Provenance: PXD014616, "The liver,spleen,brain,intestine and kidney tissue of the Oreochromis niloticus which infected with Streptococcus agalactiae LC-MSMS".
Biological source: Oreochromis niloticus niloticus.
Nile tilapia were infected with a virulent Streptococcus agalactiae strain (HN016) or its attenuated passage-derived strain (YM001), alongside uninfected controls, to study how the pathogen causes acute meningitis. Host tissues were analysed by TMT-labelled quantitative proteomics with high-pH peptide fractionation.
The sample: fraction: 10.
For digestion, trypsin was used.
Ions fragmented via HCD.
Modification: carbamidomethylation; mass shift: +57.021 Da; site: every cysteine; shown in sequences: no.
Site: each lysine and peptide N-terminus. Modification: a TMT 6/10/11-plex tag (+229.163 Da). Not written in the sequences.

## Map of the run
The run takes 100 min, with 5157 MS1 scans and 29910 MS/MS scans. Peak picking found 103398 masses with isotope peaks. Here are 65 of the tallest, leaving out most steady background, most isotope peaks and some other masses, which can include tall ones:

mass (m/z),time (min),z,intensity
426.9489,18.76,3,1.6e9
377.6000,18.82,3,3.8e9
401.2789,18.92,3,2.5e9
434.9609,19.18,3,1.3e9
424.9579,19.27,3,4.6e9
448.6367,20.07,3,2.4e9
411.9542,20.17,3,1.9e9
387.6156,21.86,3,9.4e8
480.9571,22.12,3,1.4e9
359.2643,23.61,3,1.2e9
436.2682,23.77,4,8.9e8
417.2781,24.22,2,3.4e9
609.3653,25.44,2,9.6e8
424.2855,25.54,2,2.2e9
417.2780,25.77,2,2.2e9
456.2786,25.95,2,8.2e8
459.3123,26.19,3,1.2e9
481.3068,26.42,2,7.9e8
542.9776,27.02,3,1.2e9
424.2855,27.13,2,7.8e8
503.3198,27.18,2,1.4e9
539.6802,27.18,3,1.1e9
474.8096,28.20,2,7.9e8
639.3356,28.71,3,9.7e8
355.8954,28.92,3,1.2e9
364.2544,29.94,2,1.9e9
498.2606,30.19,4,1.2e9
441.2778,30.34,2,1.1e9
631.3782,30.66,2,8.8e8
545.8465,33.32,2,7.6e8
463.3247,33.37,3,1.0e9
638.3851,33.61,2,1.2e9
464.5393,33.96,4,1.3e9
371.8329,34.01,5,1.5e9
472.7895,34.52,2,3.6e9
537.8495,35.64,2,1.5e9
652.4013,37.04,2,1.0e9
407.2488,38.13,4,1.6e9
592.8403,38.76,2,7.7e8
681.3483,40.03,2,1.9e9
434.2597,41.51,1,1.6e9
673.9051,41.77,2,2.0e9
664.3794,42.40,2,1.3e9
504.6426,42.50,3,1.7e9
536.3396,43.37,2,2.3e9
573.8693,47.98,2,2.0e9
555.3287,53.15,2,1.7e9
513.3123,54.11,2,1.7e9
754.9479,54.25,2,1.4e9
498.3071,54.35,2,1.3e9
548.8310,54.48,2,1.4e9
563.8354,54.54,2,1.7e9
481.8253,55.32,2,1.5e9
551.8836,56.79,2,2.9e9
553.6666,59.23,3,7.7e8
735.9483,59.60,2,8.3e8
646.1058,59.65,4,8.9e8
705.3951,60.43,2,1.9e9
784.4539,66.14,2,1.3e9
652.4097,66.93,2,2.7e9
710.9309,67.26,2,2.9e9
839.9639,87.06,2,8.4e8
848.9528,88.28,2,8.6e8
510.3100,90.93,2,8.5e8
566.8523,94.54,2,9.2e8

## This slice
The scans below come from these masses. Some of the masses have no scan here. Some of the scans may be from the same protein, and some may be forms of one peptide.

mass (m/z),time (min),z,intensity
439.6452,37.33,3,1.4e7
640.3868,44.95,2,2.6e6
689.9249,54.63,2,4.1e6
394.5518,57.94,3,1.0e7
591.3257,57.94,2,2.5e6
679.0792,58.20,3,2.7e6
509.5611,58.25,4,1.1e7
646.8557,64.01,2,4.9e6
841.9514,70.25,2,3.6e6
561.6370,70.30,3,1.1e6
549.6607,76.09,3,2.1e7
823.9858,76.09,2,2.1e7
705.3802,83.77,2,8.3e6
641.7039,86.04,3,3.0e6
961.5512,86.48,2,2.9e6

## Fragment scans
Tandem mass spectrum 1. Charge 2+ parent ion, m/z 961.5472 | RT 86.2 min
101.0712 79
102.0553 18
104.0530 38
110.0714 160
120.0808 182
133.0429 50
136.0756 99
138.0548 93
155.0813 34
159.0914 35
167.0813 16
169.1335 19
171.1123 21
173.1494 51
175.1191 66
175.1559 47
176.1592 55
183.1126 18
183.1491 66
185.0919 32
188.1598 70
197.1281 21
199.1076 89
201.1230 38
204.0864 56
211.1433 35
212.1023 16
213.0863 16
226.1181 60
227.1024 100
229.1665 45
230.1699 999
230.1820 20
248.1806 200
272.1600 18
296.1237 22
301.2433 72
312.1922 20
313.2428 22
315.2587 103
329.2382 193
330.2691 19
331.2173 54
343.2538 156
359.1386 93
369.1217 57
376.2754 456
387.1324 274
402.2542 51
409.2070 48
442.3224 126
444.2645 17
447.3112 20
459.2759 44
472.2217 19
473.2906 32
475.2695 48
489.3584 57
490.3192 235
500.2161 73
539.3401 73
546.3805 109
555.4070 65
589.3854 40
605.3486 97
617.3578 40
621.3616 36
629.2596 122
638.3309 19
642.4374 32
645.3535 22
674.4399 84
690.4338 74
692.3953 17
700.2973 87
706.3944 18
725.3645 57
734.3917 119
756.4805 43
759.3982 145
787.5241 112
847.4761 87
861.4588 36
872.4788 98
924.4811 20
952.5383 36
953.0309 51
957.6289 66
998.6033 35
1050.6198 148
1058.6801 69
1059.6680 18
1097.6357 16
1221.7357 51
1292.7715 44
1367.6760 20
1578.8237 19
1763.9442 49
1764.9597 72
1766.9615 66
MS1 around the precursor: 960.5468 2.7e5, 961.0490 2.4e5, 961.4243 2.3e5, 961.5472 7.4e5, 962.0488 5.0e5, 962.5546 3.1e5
Peptide call: VILSNLETMAMNK (confidence 99%)
Identified fragments: y1 376.2754, y2 490.3192, y3 621.3616, y4 692.3953, y6 924.4811, y10 1367.6760, b1 329.2382, b2 442.3224, b3 555.4070, b4 642.4374, b5 756.4805, b7 998.6033, y2-NH3 473.2906, a1 301.2433, parent-H2O²⁺ 952.5383, parent-NH3²⁺ 953.0309, immonium E 102.0553, immonium M 104.0530, cleaved tag 230.1699

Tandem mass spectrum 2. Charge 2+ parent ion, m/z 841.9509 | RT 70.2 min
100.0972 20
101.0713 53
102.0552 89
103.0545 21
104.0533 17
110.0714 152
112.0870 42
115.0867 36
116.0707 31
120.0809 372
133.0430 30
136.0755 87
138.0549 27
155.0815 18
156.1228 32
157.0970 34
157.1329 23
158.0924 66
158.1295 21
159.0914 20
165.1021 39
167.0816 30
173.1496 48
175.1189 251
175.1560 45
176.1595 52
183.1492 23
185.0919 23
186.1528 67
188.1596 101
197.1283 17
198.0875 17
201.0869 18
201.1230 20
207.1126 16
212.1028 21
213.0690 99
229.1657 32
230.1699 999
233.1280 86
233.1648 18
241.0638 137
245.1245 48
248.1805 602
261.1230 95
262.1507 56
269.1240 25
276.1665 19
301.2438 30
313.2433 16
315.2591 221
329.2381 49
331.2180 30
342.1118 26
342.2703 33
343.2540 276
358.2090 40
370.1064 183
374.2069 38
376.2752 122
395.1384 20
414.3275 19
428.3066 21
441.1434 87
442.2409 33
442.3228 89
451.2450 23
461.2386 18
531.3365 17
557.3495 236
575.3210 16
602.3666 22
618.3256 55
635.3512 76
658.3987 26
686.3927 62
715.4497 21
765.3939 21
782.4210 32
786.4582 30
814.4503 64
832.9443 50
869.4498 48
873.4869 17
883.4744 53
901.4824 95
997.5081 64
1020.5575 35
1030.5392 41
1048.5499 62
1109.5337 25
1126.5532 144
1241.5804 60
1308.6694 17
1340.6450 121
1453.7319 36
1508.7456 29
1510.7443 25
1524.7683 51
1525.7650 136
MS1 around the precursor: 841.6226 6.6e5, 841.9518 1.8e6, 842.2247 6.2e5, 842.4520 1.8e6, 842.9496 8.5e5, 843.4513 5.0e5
Peptide call: IVDEQSFPYLSR (confidence 99%)
Identified fragments: y1 175.1189, y2 262.1507, y5 635.3512, y6 782.4210, y7 869.4498, y8 997.5081, y9 1126.5532, y10 1241.5804, y11 1340.6450, b1 343.2540, b2 442.3228, b3 557.3495, b4 686.3927, b5 814.4503, b6 901.4824, b7 1048.5499, b9 1308.6694, y1-NH3 158.0924, y2-NH3 245.1245, y3-NH3 358.2090, y5-NH3 618.3256, y6-NH3 765.3939, y9-NH3 1109.5337, b6-H2O 883.4744, b7-H2O 1030.5392, a1 315.2591, a2 414.3275, a4 658.3987, a5 786.4582, a6 873.4869, a7 1020.5575, parent-H2O²⁺ 832.9443, int(PYL) 374.2069, int(PYLS) 461.2386, immonium Q 101.0713, immonium E 102.0552, immonium R-NH3 112.0870, immonium F 120.0809, immonium Y 136.0755, cleaved tag 230.1699

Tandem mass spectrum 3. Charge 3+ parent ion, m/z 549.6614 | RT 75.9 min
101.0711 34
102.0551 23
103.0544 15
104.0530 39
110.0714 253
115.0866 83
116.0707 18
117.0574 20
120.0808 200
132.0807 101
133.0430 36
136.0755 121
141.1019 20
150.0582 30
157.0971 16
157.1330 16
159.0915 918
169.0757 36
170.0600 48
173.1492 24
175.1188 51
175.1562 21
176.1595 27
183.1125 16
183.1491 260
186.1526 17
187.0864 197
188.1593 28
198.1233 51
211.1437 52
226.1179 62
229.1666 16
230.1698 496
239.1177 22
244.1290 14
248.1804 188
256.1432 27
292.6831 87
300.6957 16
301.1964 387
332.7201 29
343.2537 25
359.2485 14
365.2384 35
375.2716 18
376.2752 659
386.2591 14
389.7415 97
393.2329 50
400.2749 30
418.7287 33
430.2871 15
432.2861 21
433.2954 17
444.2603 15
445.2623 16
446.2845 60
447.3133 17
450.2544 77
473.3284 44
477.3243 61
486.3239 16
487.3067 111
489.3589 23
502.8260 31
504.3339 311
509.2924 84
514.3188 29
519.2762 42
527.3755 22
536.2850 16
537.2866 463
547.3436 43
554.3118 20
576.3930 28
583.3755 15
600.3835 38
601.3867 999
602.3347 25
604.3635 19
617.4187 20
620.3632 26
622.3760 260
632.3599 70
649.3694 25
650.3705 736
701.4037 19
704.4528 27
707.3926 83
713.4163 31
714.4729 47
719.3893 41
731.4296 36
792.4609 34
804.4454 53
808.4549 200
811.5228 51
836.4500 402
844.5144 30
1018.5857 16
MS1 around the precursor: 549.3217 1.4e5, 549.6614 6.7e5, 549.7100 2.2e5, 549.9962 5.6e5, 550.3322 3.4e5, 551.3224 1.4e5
Peptide call: YGSLWPLPQK (confidence 99%)
Identified fragments: y1 376.2752, y2 504.3339, y3 601.3867, y3²⁺ 301.1964, y4 714.4729, y5 811.5228, b1 393.2329, b2 450.2544, b3 537.2866, b4 650.3705, b5 836.4500, y1-NH3 359.2485, y2-H2O 486.3239, y2-NH3 487.3067, y3-H2O 583.3755, y3-NH3²⁺ 292.6831, b3-H2O 519.2762, b4-H2O 632.3599, a1 365.2384, a3 509.2924, a4 622.3760, a5 808.4549, int(PL-CO) 183.1491, int(PQ-CO) 198.1233, int(PL) 211.1437, int(PQ) 226.1179, immonium Q 101.0711, immonium Y 136.0755, immonium W 159.0915, cleaved tag 230.1698

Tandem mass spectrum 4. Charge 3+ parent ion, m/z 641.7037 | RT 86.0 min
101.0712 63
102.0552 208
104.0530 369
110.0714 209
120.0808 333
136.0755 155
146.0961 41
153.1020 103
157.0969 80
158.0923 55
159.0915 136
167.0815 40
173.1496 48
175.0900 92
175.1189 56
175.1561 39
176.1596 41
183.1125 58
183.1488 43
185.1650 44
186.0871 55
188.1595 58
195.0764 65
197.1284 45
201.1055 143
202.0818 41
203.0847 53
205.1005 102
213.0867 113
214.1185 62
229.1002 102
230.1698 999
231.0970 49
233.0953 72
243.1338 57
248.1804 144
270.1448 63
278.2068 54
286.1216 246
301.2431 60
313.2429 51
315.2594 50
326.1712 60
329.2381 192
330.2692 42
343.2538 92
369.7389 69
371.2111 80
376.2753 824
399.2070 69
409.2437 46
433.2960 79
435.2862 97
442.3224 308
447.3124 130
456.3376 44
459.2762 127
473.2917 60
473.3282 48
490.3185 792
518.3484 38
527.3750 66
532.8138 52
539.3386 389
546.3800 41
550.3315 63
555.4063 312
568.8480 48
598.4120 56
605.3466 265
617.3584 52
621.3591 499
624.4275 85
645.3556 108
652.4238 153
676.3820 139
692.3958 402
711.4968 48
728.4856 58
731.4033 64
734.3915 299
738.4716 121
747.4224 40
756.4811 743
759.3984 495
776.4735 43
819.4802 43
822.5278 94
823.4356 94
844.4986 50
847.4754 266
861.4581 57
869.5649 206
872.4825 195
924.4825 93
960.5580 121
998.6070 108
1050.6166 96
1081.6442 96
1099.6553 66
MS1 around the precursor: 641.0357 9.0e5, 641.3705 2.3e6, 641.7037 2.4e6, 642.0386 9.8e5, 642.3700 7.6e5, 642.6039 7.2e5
Peptide call: VILSNLETMAMNK isolated at M+1 (confidence 99%)
Identified fragments: y1 376.2753, y2 490.3185, y3 621.3591, y4 692.3958, y5 823.4356, y6 924.4825, b1 329.2381, b2 442.3224, b3 555.4063, b5 756.4811, b6 869.5649, b7 998.6070, b8 1099.6553, y2-NH3 473.2917, b4-H2O 624.4275, b5-H2O 738.4716, b8-H2O 1081.6442, a1 301.2431, a5 728.4856, immonium E 102.0552, immonium M 104.0530, cleaved tag 230.1698

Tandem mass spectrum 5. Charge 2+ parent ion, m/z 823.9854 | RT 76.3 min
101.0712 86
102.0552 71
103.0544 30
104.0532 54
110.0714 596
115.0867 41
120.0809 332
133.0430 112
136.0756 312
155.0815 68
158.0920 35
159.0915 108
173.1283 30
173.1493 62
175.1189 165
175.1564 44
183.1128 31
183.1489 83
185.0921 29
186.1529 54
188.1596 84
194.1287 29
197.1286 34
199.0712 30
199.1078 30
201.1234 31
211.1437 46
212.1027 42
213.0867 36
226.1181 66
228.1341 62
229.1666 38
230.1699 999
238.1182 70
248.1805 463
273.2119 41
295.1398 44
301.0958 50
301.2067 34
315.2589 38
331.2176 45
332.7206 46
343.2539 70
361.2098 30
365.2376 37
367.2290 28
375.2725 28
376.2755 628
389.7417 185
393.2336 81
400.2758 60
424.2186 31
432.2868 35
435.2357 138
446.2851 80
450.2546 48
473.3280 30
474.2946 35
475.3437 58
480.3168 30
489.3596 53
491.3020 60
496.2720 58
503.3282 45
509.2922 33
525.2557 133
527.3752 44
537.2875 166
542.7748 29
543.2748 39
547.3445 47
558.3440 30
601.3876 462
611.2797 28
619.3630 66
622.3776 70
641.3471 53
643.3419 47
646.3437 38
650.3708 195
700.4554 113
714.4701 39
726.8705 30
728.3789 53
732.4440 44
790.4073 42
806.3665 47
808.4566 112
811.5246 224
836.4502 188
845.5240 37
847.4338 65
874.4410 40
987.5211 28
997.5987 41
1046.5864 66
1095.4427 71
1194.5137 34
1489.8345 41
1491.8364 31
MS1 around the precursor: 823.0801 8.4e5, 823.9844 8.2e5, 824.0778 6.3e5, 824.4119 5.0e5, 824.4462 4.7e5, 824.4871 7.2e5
Same neutral mass as scan 3, in a different charge state and at about the same time. Shared peaks include scan 3's b2, b3, b4, b5, y1, y3, y4 and y5.
Peptide call: YGSLWPLPQK (confidence 99%)
Identified fragments: y1 376.2755, y3 601.3876, y4 714.4701, y5 811.5246, y6 997.5987, b1 393.2336, b2 450.2546, b3 537.2875, b4 650.3708, b5 836.4502, b7 1046.5864, y9-NH3²⁺ 619.3630, a1 365.2376, a3 509.2922, a4 622.3776, a5 808.4566, immonium Q 101.0712, immonium Y 136.0756, immonium W 159.0915, cleaved tag 230.1699

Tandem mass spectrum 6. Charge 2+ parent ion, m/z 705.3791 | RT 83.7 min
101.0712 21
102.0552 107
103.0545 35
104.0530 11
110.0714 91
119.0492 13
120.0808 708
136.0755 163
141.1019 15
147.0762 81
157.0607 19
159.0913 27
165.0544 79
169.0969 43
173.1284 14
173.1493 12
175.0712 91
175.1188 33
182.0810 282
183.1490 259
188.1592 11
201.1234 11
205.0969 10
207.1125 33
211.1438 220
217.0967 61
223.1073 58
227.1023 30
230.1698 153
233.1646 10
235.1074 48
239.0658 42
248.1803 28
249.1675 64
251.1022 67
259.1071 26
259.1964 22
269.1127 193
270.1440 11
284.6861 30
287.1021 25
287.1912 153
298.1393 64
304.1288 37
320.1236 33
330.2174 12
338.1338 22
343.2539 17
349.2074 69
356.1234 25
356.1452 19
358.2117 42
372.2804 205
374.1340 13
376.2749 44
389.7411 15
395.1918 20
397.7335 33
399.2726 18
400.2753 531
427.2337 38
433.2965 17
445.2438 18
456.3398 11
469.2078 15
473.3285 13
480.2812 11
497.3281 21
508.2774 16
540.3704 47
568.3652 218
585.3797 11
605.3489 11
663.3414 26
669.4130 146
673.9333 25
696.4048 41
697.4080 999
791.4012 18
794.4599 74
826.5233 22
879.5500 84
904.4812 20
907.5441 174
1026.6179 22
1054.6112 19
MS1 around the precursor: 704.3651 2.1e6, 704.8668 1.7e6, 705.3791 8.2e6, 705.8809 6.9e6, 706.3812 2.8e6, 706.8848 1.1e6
Peptide call: GIPAEPLFSSY (confidence 99%)
Identified fragments: y1 182.0810, y2 269.1127, y3 356.1452, b1 287.1912, b2 400.2753, b3 497.3281, b4 568.3652, b5 697.4080, b6 794.4599, b7 907.5441, b8 1054.6112, y2-H2O 251.1022, y3-H2O 338.1338, a1 259.1964, a2 372.2804, a4 540.3704, a5 669.4130, a7 879.5500, a8 1026.6179, int(PA-CO) 141.1019, int(SS-CO) 147.0762, int(SS-H2O) 157.0607, int(PA) 169.0969, int(SS) 175.0712, int(IP-CO) 183.1490, int(FS-CO) 207.1125, int(IP) 211.1438, int(FS-H2O) 217.0967, int(EP) 227.1023, int(FS) 235.1074, int(PAE) 298.1393, int(PLF) 358.2117, int(PAEP) 395.1918, int(PLFS) 445.2438, int(PAEPL) 508.2774, immonium E 102.0552, immonium F 120.0808, immonium Y 136.0755, cleaved tag 230.1698

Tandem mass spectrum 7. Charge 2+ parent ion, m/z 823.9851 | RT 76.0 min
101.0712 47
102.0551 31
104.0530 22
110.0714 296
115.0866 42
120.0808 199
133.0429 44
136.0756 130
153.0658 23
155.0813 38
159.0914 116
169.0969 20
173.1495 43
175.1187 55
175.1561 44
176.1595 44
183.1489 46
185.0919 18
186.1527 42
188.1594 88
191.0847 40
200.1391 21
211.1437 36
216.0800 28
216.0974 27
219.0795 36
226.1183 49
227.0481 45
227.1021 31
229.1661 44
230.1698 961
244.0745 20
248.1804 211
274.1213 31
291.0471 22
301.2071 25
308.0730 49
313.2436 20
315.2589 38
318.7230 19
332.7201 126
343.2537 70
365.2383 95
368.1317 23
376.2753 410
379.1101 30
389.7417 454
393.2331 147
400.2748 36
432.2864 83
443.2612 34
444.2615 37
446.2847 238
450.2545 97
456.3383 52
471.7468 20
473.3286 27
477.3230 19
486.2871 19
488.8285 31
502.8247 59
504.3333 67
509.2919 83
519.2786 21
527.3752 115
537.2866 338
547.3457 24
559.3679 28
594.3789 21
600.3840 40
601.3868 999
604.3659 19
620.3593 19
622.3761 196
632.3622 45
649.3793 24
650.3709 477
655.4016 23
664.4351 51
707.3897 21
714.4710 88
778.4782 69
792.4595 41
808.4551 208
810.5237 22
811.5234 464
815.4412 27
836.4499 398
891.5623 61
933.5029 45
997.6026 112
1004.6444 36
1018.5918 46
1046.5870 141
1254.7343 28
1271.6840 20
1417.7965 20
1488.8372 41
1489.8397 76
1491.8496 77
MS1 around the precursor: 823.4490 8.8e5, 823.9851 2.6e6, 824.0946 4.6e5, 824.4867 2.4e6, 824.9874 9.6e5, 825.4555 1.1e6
The same precursor as scan 5 and at about the same time. The peaks in common include scan 5's b4, b5, b7, y1, y3, y4, y5 and y6.
Peptide call: YGSLWPLPQK (confidence 99%)
Identified fragments: y1 376.2753, y2 504.3333, y3 601.3868, y4 714.4710, y5 811.5234, y6 997.6026, y9 1254.7343, b1 393.2331, b2 450.2545, b3 537.2866, b4 650.3709, b5 836.4499, b6 933.5029, b7 1046.5870, b3-H2O 519.2786, b4-H2O 632.3622, a1 365.2383, a3 509.2919, a4 622.3761, a5 808.4551, a7 1018.5918, int(PL-CO) 183.1489, int(PL) 211.1437, int(PQ) 226.1183, immonium Q 101.0712, immonium Y 136.0756, immonium W 159.0914, cleaved tag 230.1698

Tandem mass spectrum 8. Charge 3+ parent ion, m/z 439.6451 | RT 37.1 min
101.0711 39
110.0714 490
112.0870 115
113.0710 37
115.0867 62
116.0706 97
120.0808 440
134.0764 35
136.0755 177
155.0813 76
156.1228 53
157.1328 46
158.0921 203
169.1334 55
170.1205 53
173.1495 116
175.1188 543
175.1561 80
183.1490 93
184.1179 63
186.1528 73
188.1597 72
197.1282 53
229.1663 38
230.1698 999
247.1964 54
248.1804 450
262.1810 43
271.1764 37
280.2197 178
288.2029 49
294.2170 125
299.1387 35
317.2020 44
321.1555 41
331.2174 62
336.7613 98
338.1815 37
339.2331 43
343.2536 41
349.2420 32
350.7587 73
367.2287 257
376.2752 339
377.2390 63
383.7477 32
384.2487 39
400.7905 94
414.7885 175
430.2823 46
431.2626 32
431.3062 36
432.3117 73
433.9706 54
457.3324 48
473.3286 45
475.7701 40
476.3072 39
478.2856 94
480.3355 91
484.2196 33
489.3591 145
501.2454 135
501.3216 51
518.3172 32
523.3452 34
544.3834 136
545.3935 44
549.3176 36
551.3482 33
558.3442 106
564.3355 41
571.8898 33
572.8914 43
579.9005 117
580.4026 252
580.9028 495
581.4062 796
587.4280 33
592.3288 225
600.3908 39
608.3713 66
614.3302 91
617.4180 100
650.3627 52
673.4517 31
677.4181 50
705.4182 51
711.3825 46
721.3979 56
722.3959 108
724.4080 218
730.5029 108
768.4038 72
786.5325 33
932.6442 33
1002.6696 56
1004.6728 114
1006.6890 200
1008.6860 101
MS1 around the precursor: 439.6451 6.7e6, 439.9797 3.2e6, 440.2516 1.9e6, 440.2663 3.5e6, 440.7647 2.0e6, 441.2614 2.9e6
Peptide call: not identified

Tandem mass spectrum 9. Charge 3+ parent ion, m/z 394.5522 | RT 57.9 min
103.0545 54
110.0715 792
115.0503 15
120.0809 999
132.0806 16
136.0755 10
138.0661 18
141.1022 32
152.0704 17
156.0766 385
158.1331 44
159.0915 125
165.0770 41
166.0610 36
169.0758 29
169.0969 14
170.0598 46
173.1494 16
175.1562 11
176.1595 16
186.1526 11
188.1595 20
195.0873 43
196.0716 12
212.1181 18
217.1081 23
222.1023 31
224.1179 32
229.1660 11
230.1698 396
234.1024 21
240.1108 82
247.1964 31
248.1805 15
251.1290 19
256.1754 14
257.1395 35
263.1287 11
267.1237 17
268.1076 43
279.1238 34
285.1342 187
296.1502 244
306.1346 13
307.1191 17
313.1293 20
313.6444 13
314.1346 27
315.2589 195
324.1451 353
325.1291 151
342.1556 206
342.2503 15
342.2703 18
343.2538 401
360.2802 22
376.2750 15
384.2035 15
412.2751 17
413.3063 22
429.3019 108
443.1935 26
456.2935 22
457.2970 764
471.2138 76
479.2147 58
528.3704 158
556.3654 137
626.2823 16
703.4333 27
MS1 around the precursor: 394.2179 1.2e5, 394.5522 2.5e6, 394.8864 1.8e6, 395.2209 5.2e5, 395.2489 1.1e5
Peptide call: INVFHWH (confidence 98%)
Identified fragments: y1 156.0766, y2 342.1556, y3 479.2147, y3²⁺ 240.1108, y4 626.2823, y4²⁺ 313.6444, b1 343.2538, b2 457.2970, b3 556.3654, b4 703.4333, y1-H2O 138.0661, y2-H2O 324.1451, a1 315.2589, a2 429.3019, a3 528.3704, int(FH-CO) 257.1395, int(FH) 285.1342, int(VFH) 384.2035, int(FHW) 471.2138, immonium H 110.0715, immonium F 120.0809, immonium W 159.0915, cleaved tag 230.1698

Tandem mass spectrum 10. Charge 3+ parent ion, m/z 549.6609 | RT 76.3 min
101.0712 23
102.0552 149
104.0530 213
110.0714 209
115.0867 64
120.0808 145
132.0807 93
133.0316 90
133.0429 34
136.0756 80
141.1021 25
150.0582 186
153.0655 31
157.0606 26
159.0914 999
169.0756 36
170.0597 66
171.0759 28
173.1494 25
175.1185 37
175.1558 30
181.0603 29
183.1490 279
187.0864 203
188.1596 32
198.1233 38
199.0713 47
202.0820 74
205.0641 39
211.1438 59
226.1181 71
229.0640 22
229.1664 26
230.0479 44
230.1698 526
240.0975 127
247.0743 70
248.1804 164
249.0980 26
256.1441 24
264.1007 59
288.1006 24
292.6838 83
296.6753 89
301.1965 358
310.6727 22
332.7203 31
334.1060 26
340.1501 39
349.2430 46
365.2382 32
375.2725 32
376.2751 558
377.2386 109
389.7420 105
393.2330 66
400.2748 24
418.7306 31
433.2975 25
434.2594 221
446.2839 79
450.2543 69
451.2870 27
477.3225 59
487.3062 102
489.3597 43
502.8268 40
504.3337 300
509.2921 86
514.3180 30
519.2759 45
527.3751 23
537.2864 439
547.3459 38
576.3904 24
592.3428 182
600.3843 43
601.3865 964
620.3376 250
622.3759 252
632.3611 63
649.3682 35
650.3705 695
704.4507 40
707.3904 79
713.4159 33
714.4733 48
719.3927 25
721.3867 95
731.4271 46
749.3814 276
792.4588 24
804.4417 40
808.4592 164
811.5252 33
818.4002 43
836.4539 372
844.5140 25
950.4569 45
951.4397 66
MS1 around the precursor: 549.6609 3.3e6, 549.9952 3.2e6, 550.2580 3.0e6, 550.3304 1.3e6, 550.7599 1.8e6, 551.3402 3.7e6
The same precursor as scan 3 and at about the same time. Recurring here: scan 3's b4, b5, y1, y2, y3, y3²⁺, y4 and y5.
Peptide call: YGSLWPLPQK (confidence 99%)
Identified fragments: y1 376.2751, y2 504.3337, y3 601.3865, y3²⁺ 301.1965, y4 714.4733, y5 811.5252, b1 393.2330, b2 450.2543, b3 537.2864, b4 650.3705, b5 836.4539, y2-NH3 487.3062, y3-NH3²⁺ 292.6838, b3-H2O 519.2759, b4-H2O 632.3611, a1 365.2382, a3 509.2921, a4 622.3759, a5 808.4592, int(PL-CO) 183.1490, int(PQ-CO) 198.1233, int(PL) 211.1438, int(PQ) 226.1181, immonium Q 101.0712, immonium Y 136.0756, immonium W 159.0914, cleaved tag 230.1698

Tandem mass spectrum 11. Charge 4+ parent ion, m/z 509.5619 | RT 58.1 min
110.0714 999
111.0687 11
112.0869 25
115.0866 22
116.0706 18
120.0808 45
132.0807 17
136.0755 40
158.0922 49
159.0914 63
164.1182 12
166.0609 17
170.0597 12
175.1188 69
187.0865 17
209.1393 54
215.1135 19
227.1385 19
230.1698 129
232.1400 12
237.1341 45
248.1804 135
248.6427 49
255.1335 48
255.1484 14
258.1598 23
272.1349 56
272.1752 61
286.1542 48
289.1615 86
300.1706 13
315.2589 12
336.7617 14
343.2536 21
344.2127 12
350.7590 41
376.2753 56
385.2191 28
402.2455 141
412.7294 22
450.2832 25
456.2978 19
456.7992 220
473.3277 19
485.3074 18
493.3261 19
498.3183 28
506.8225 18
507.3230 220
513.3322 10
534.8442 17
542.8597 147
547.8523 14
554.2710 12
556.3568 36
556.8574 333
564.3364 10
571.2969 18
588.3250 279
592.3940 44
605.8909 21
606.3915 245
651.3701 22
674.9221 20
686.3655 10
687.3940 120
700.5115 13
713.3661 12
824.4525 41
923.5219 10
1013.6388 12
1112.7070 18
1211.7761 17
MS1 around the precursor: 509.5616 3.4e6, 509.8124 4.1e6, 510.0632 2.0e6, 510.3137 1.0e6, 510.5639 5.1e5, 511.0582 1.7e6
Peptide call: LKPDTVVHVWIGGR (confidence 99%)
Identified fragments: y1 175.1188, y2 232.1400, y3 289.1615, y4 402.2455, y5 588.3250, y6 687.3940, y7 824.4525, y7²⁺ 412.7294, y8 923.5219, b1 343.2536, b2 700.5115, b2²⁺ 350.7590, b4²⁺ 456.7992, b5 1013.6388, b5²⁺ 507.3230, b6 1112.7070, b6²⁺ 556.8574, b7 1211.7761, b7²⁺ 606.3915, b8²⁺ 674.9221, b8³⁺ 450.2832, y1-NH3 158.0922, y2-NH3 215.1135, y3-NH3 272.1349, y4-NH3 385.2191, y5-NH3 571.2969, y5-NH3²⁺ 286.1542, b5-H2O²⁺ 498.3183, b6-H2O²⁺ 547.8523, a1 315.2589, int(VH-CO) 209.1393, int(VH) 237.1341, int(WI-CO) 272.1752, int(WI) 300.1706, immonium H 110.0714, immonium R-NH3 112.0869, immonium W 159.0914, cleaved tag 230.1698

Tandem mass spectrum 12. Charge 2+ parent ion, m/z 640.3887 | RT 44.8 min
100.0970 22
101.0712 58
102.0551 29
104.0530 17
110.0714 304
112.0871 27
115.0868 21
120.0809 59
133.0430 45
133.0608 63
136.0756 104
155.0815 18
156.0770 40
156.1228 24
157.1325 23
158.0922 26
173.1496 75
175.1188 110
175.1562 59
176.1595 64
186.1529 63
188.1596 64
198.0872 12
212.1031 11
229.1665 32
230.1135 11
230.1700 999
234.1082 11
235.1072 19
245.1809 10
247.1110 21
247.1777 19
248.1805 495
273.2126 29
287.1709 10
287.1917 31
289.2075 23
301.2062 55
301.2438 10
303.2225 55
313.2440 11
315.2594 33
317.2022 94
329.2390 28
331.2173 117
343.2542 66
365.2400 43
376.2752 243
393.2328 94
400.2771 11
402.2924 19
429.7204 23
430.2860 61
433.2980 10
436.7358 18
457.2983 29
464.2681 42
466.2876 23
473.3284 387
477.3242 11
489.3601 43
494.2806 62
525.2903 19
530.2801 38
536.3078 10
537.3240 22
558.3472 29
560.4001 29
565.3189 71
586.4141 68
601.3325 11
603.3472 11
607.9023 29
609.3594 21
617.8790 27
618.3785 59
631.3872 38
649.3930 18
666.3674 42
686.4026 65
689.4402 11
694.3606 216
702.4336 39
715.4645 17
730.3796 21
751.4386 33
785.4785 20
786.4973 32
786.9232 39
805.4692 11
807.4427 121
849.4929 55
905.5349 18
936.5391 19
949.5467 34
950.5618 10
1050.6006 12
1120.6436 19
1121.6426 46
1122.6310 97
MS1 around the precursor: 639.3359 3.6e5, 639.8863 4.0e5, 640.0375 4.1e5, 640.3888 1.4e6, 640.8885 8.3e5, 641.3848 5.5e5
Peptide call: TYAELPK (confidence 99%)
Identified fragments: y1 376.2752, y2 473.3284, y3 586.4141, y5 786.4973, y6 949.5467, b1 331.2173, b2 494.2806, b3 565.3189, b4 694.3606, b5 807.4427, a1 303.2225, a2 466.2876, a3 537.3240, a4 666.3674, parent-H2O²⁺ 631.3872, immonium E 102.0551, immonium Y 136.0756, cleaved tag 230.1700

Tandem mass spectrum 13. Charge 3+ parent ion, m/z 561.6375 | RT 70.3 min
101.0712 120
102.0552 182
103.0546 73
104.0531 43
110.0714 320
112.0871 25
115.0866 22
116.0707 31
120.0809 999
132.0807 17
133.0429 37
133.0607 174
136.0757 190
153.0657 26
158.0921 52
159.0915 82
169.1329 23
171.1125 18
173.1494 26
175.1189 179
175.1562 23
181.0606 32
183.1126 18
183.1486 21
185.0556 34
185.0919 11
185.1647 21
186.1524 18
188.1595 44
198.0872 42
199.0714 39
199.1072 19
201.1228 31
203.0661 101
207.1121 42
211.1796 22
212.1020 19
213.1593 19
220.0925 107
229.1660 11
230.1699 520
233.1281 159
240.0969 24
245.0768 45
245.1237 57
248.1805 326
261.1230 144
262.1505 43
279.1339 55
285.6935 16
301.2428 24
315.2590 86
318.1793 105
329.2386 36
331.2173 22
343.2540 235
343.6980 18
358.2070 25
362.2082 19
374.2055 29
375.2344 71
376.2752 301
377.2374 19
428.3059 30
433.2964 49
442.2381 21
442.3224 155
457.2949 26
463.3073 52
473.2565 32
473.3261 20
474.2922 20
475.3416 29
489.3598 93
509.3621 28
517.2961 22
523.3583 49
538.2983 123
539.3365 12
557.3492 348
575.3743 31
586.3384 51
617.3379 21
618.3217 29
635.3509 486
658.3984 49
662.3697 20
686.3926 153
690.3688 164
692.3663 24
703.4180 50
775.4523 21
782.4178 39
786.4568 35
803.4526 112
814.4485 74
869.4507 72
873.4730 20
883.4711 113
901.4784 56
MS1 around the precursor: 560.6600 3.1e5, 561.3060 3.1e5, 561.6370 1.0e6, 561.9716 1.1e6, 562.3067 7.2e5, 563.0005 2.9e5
Same neutral mass as scan 2, at another charge and at about the same time. Recurring here: that scan's b4, b5, b6, y1, y2, y5, y6 and y7.
Peptide call: IVDEQSFPYLSR (confidence 99%)
Identified fragments: y1 175.1189, y2 262.1505, y3 375.2344, y4 538.2983, y5 635.3509, y5²⁺ 318.1793, y6 782.4178, y7 869.4507, b1 343.2540, b2 442.3224, b3 557.3492, b4 686.3926, b5 814.4485, b6 901.4784, y1-NH3 158.0921, y2-NH3 245.1237, y3-NH3 358.2070, y5-H2O 617.3379, y5-NH3 618.3217, b3-H2O 539.3365, b6-H2O 883.4711, a1 315.2590, a4 658.3984, a5 786.4568, int(LS-H2O) 183.1126, int(LS) 201.1228, int(PY-CO) 233.1281, int(DE) 245.0768, int(PY) 261.1230, int(PYL) 374.2055, immonium Q 101.0712, immonium E 102.0552, immonium R-NH3 112.0871, immonium F 120.0809, immonium Y 136.0757, cleaved tag 230.1699

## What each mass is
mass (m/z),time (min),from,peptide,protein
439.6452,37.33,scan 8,unknown,-
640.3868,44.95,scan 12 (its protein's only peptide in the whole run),TYAELPK,ITPA (rests on one peptide)
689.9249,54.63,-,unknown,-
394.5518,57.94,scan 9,INVFHWH,HEXB
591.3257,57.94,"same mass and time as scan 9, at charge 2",INVFHWH,HEXB
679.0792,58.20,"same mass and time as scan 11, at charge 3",LKPDTVVHVWIGGR,HEXB
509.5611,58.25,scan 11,LKPDTVVHVWIGGR,HEXB
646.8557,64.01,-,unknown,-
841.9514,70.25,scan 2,IVDEQSFPYLSR,HEXB
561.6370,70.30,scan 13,IVDEQSFPYLSR,HEXB
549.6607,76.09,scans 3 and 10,YGSLWPLPQK,HEXB
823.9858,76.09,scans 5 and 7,YGSLWPLPQK,HEXB
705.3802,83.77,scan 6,GIPAEPLFSSY,HEXB
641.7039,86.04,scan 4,VILSNLETMAMNK isolated at M+1,HEXB
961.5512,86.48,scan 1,VILSNLETMAMNK,HEXB

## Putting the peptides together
- Scans 1, 2, 3, 4, 5, 6, 7, 9, 10, 11 and 13: 6 peptides of Beta-hexosaminidase (HEXB, A0A669ESP4). These scans cover residues 37-46, 208-239, 406-419 and 531-541 of its 549 residues.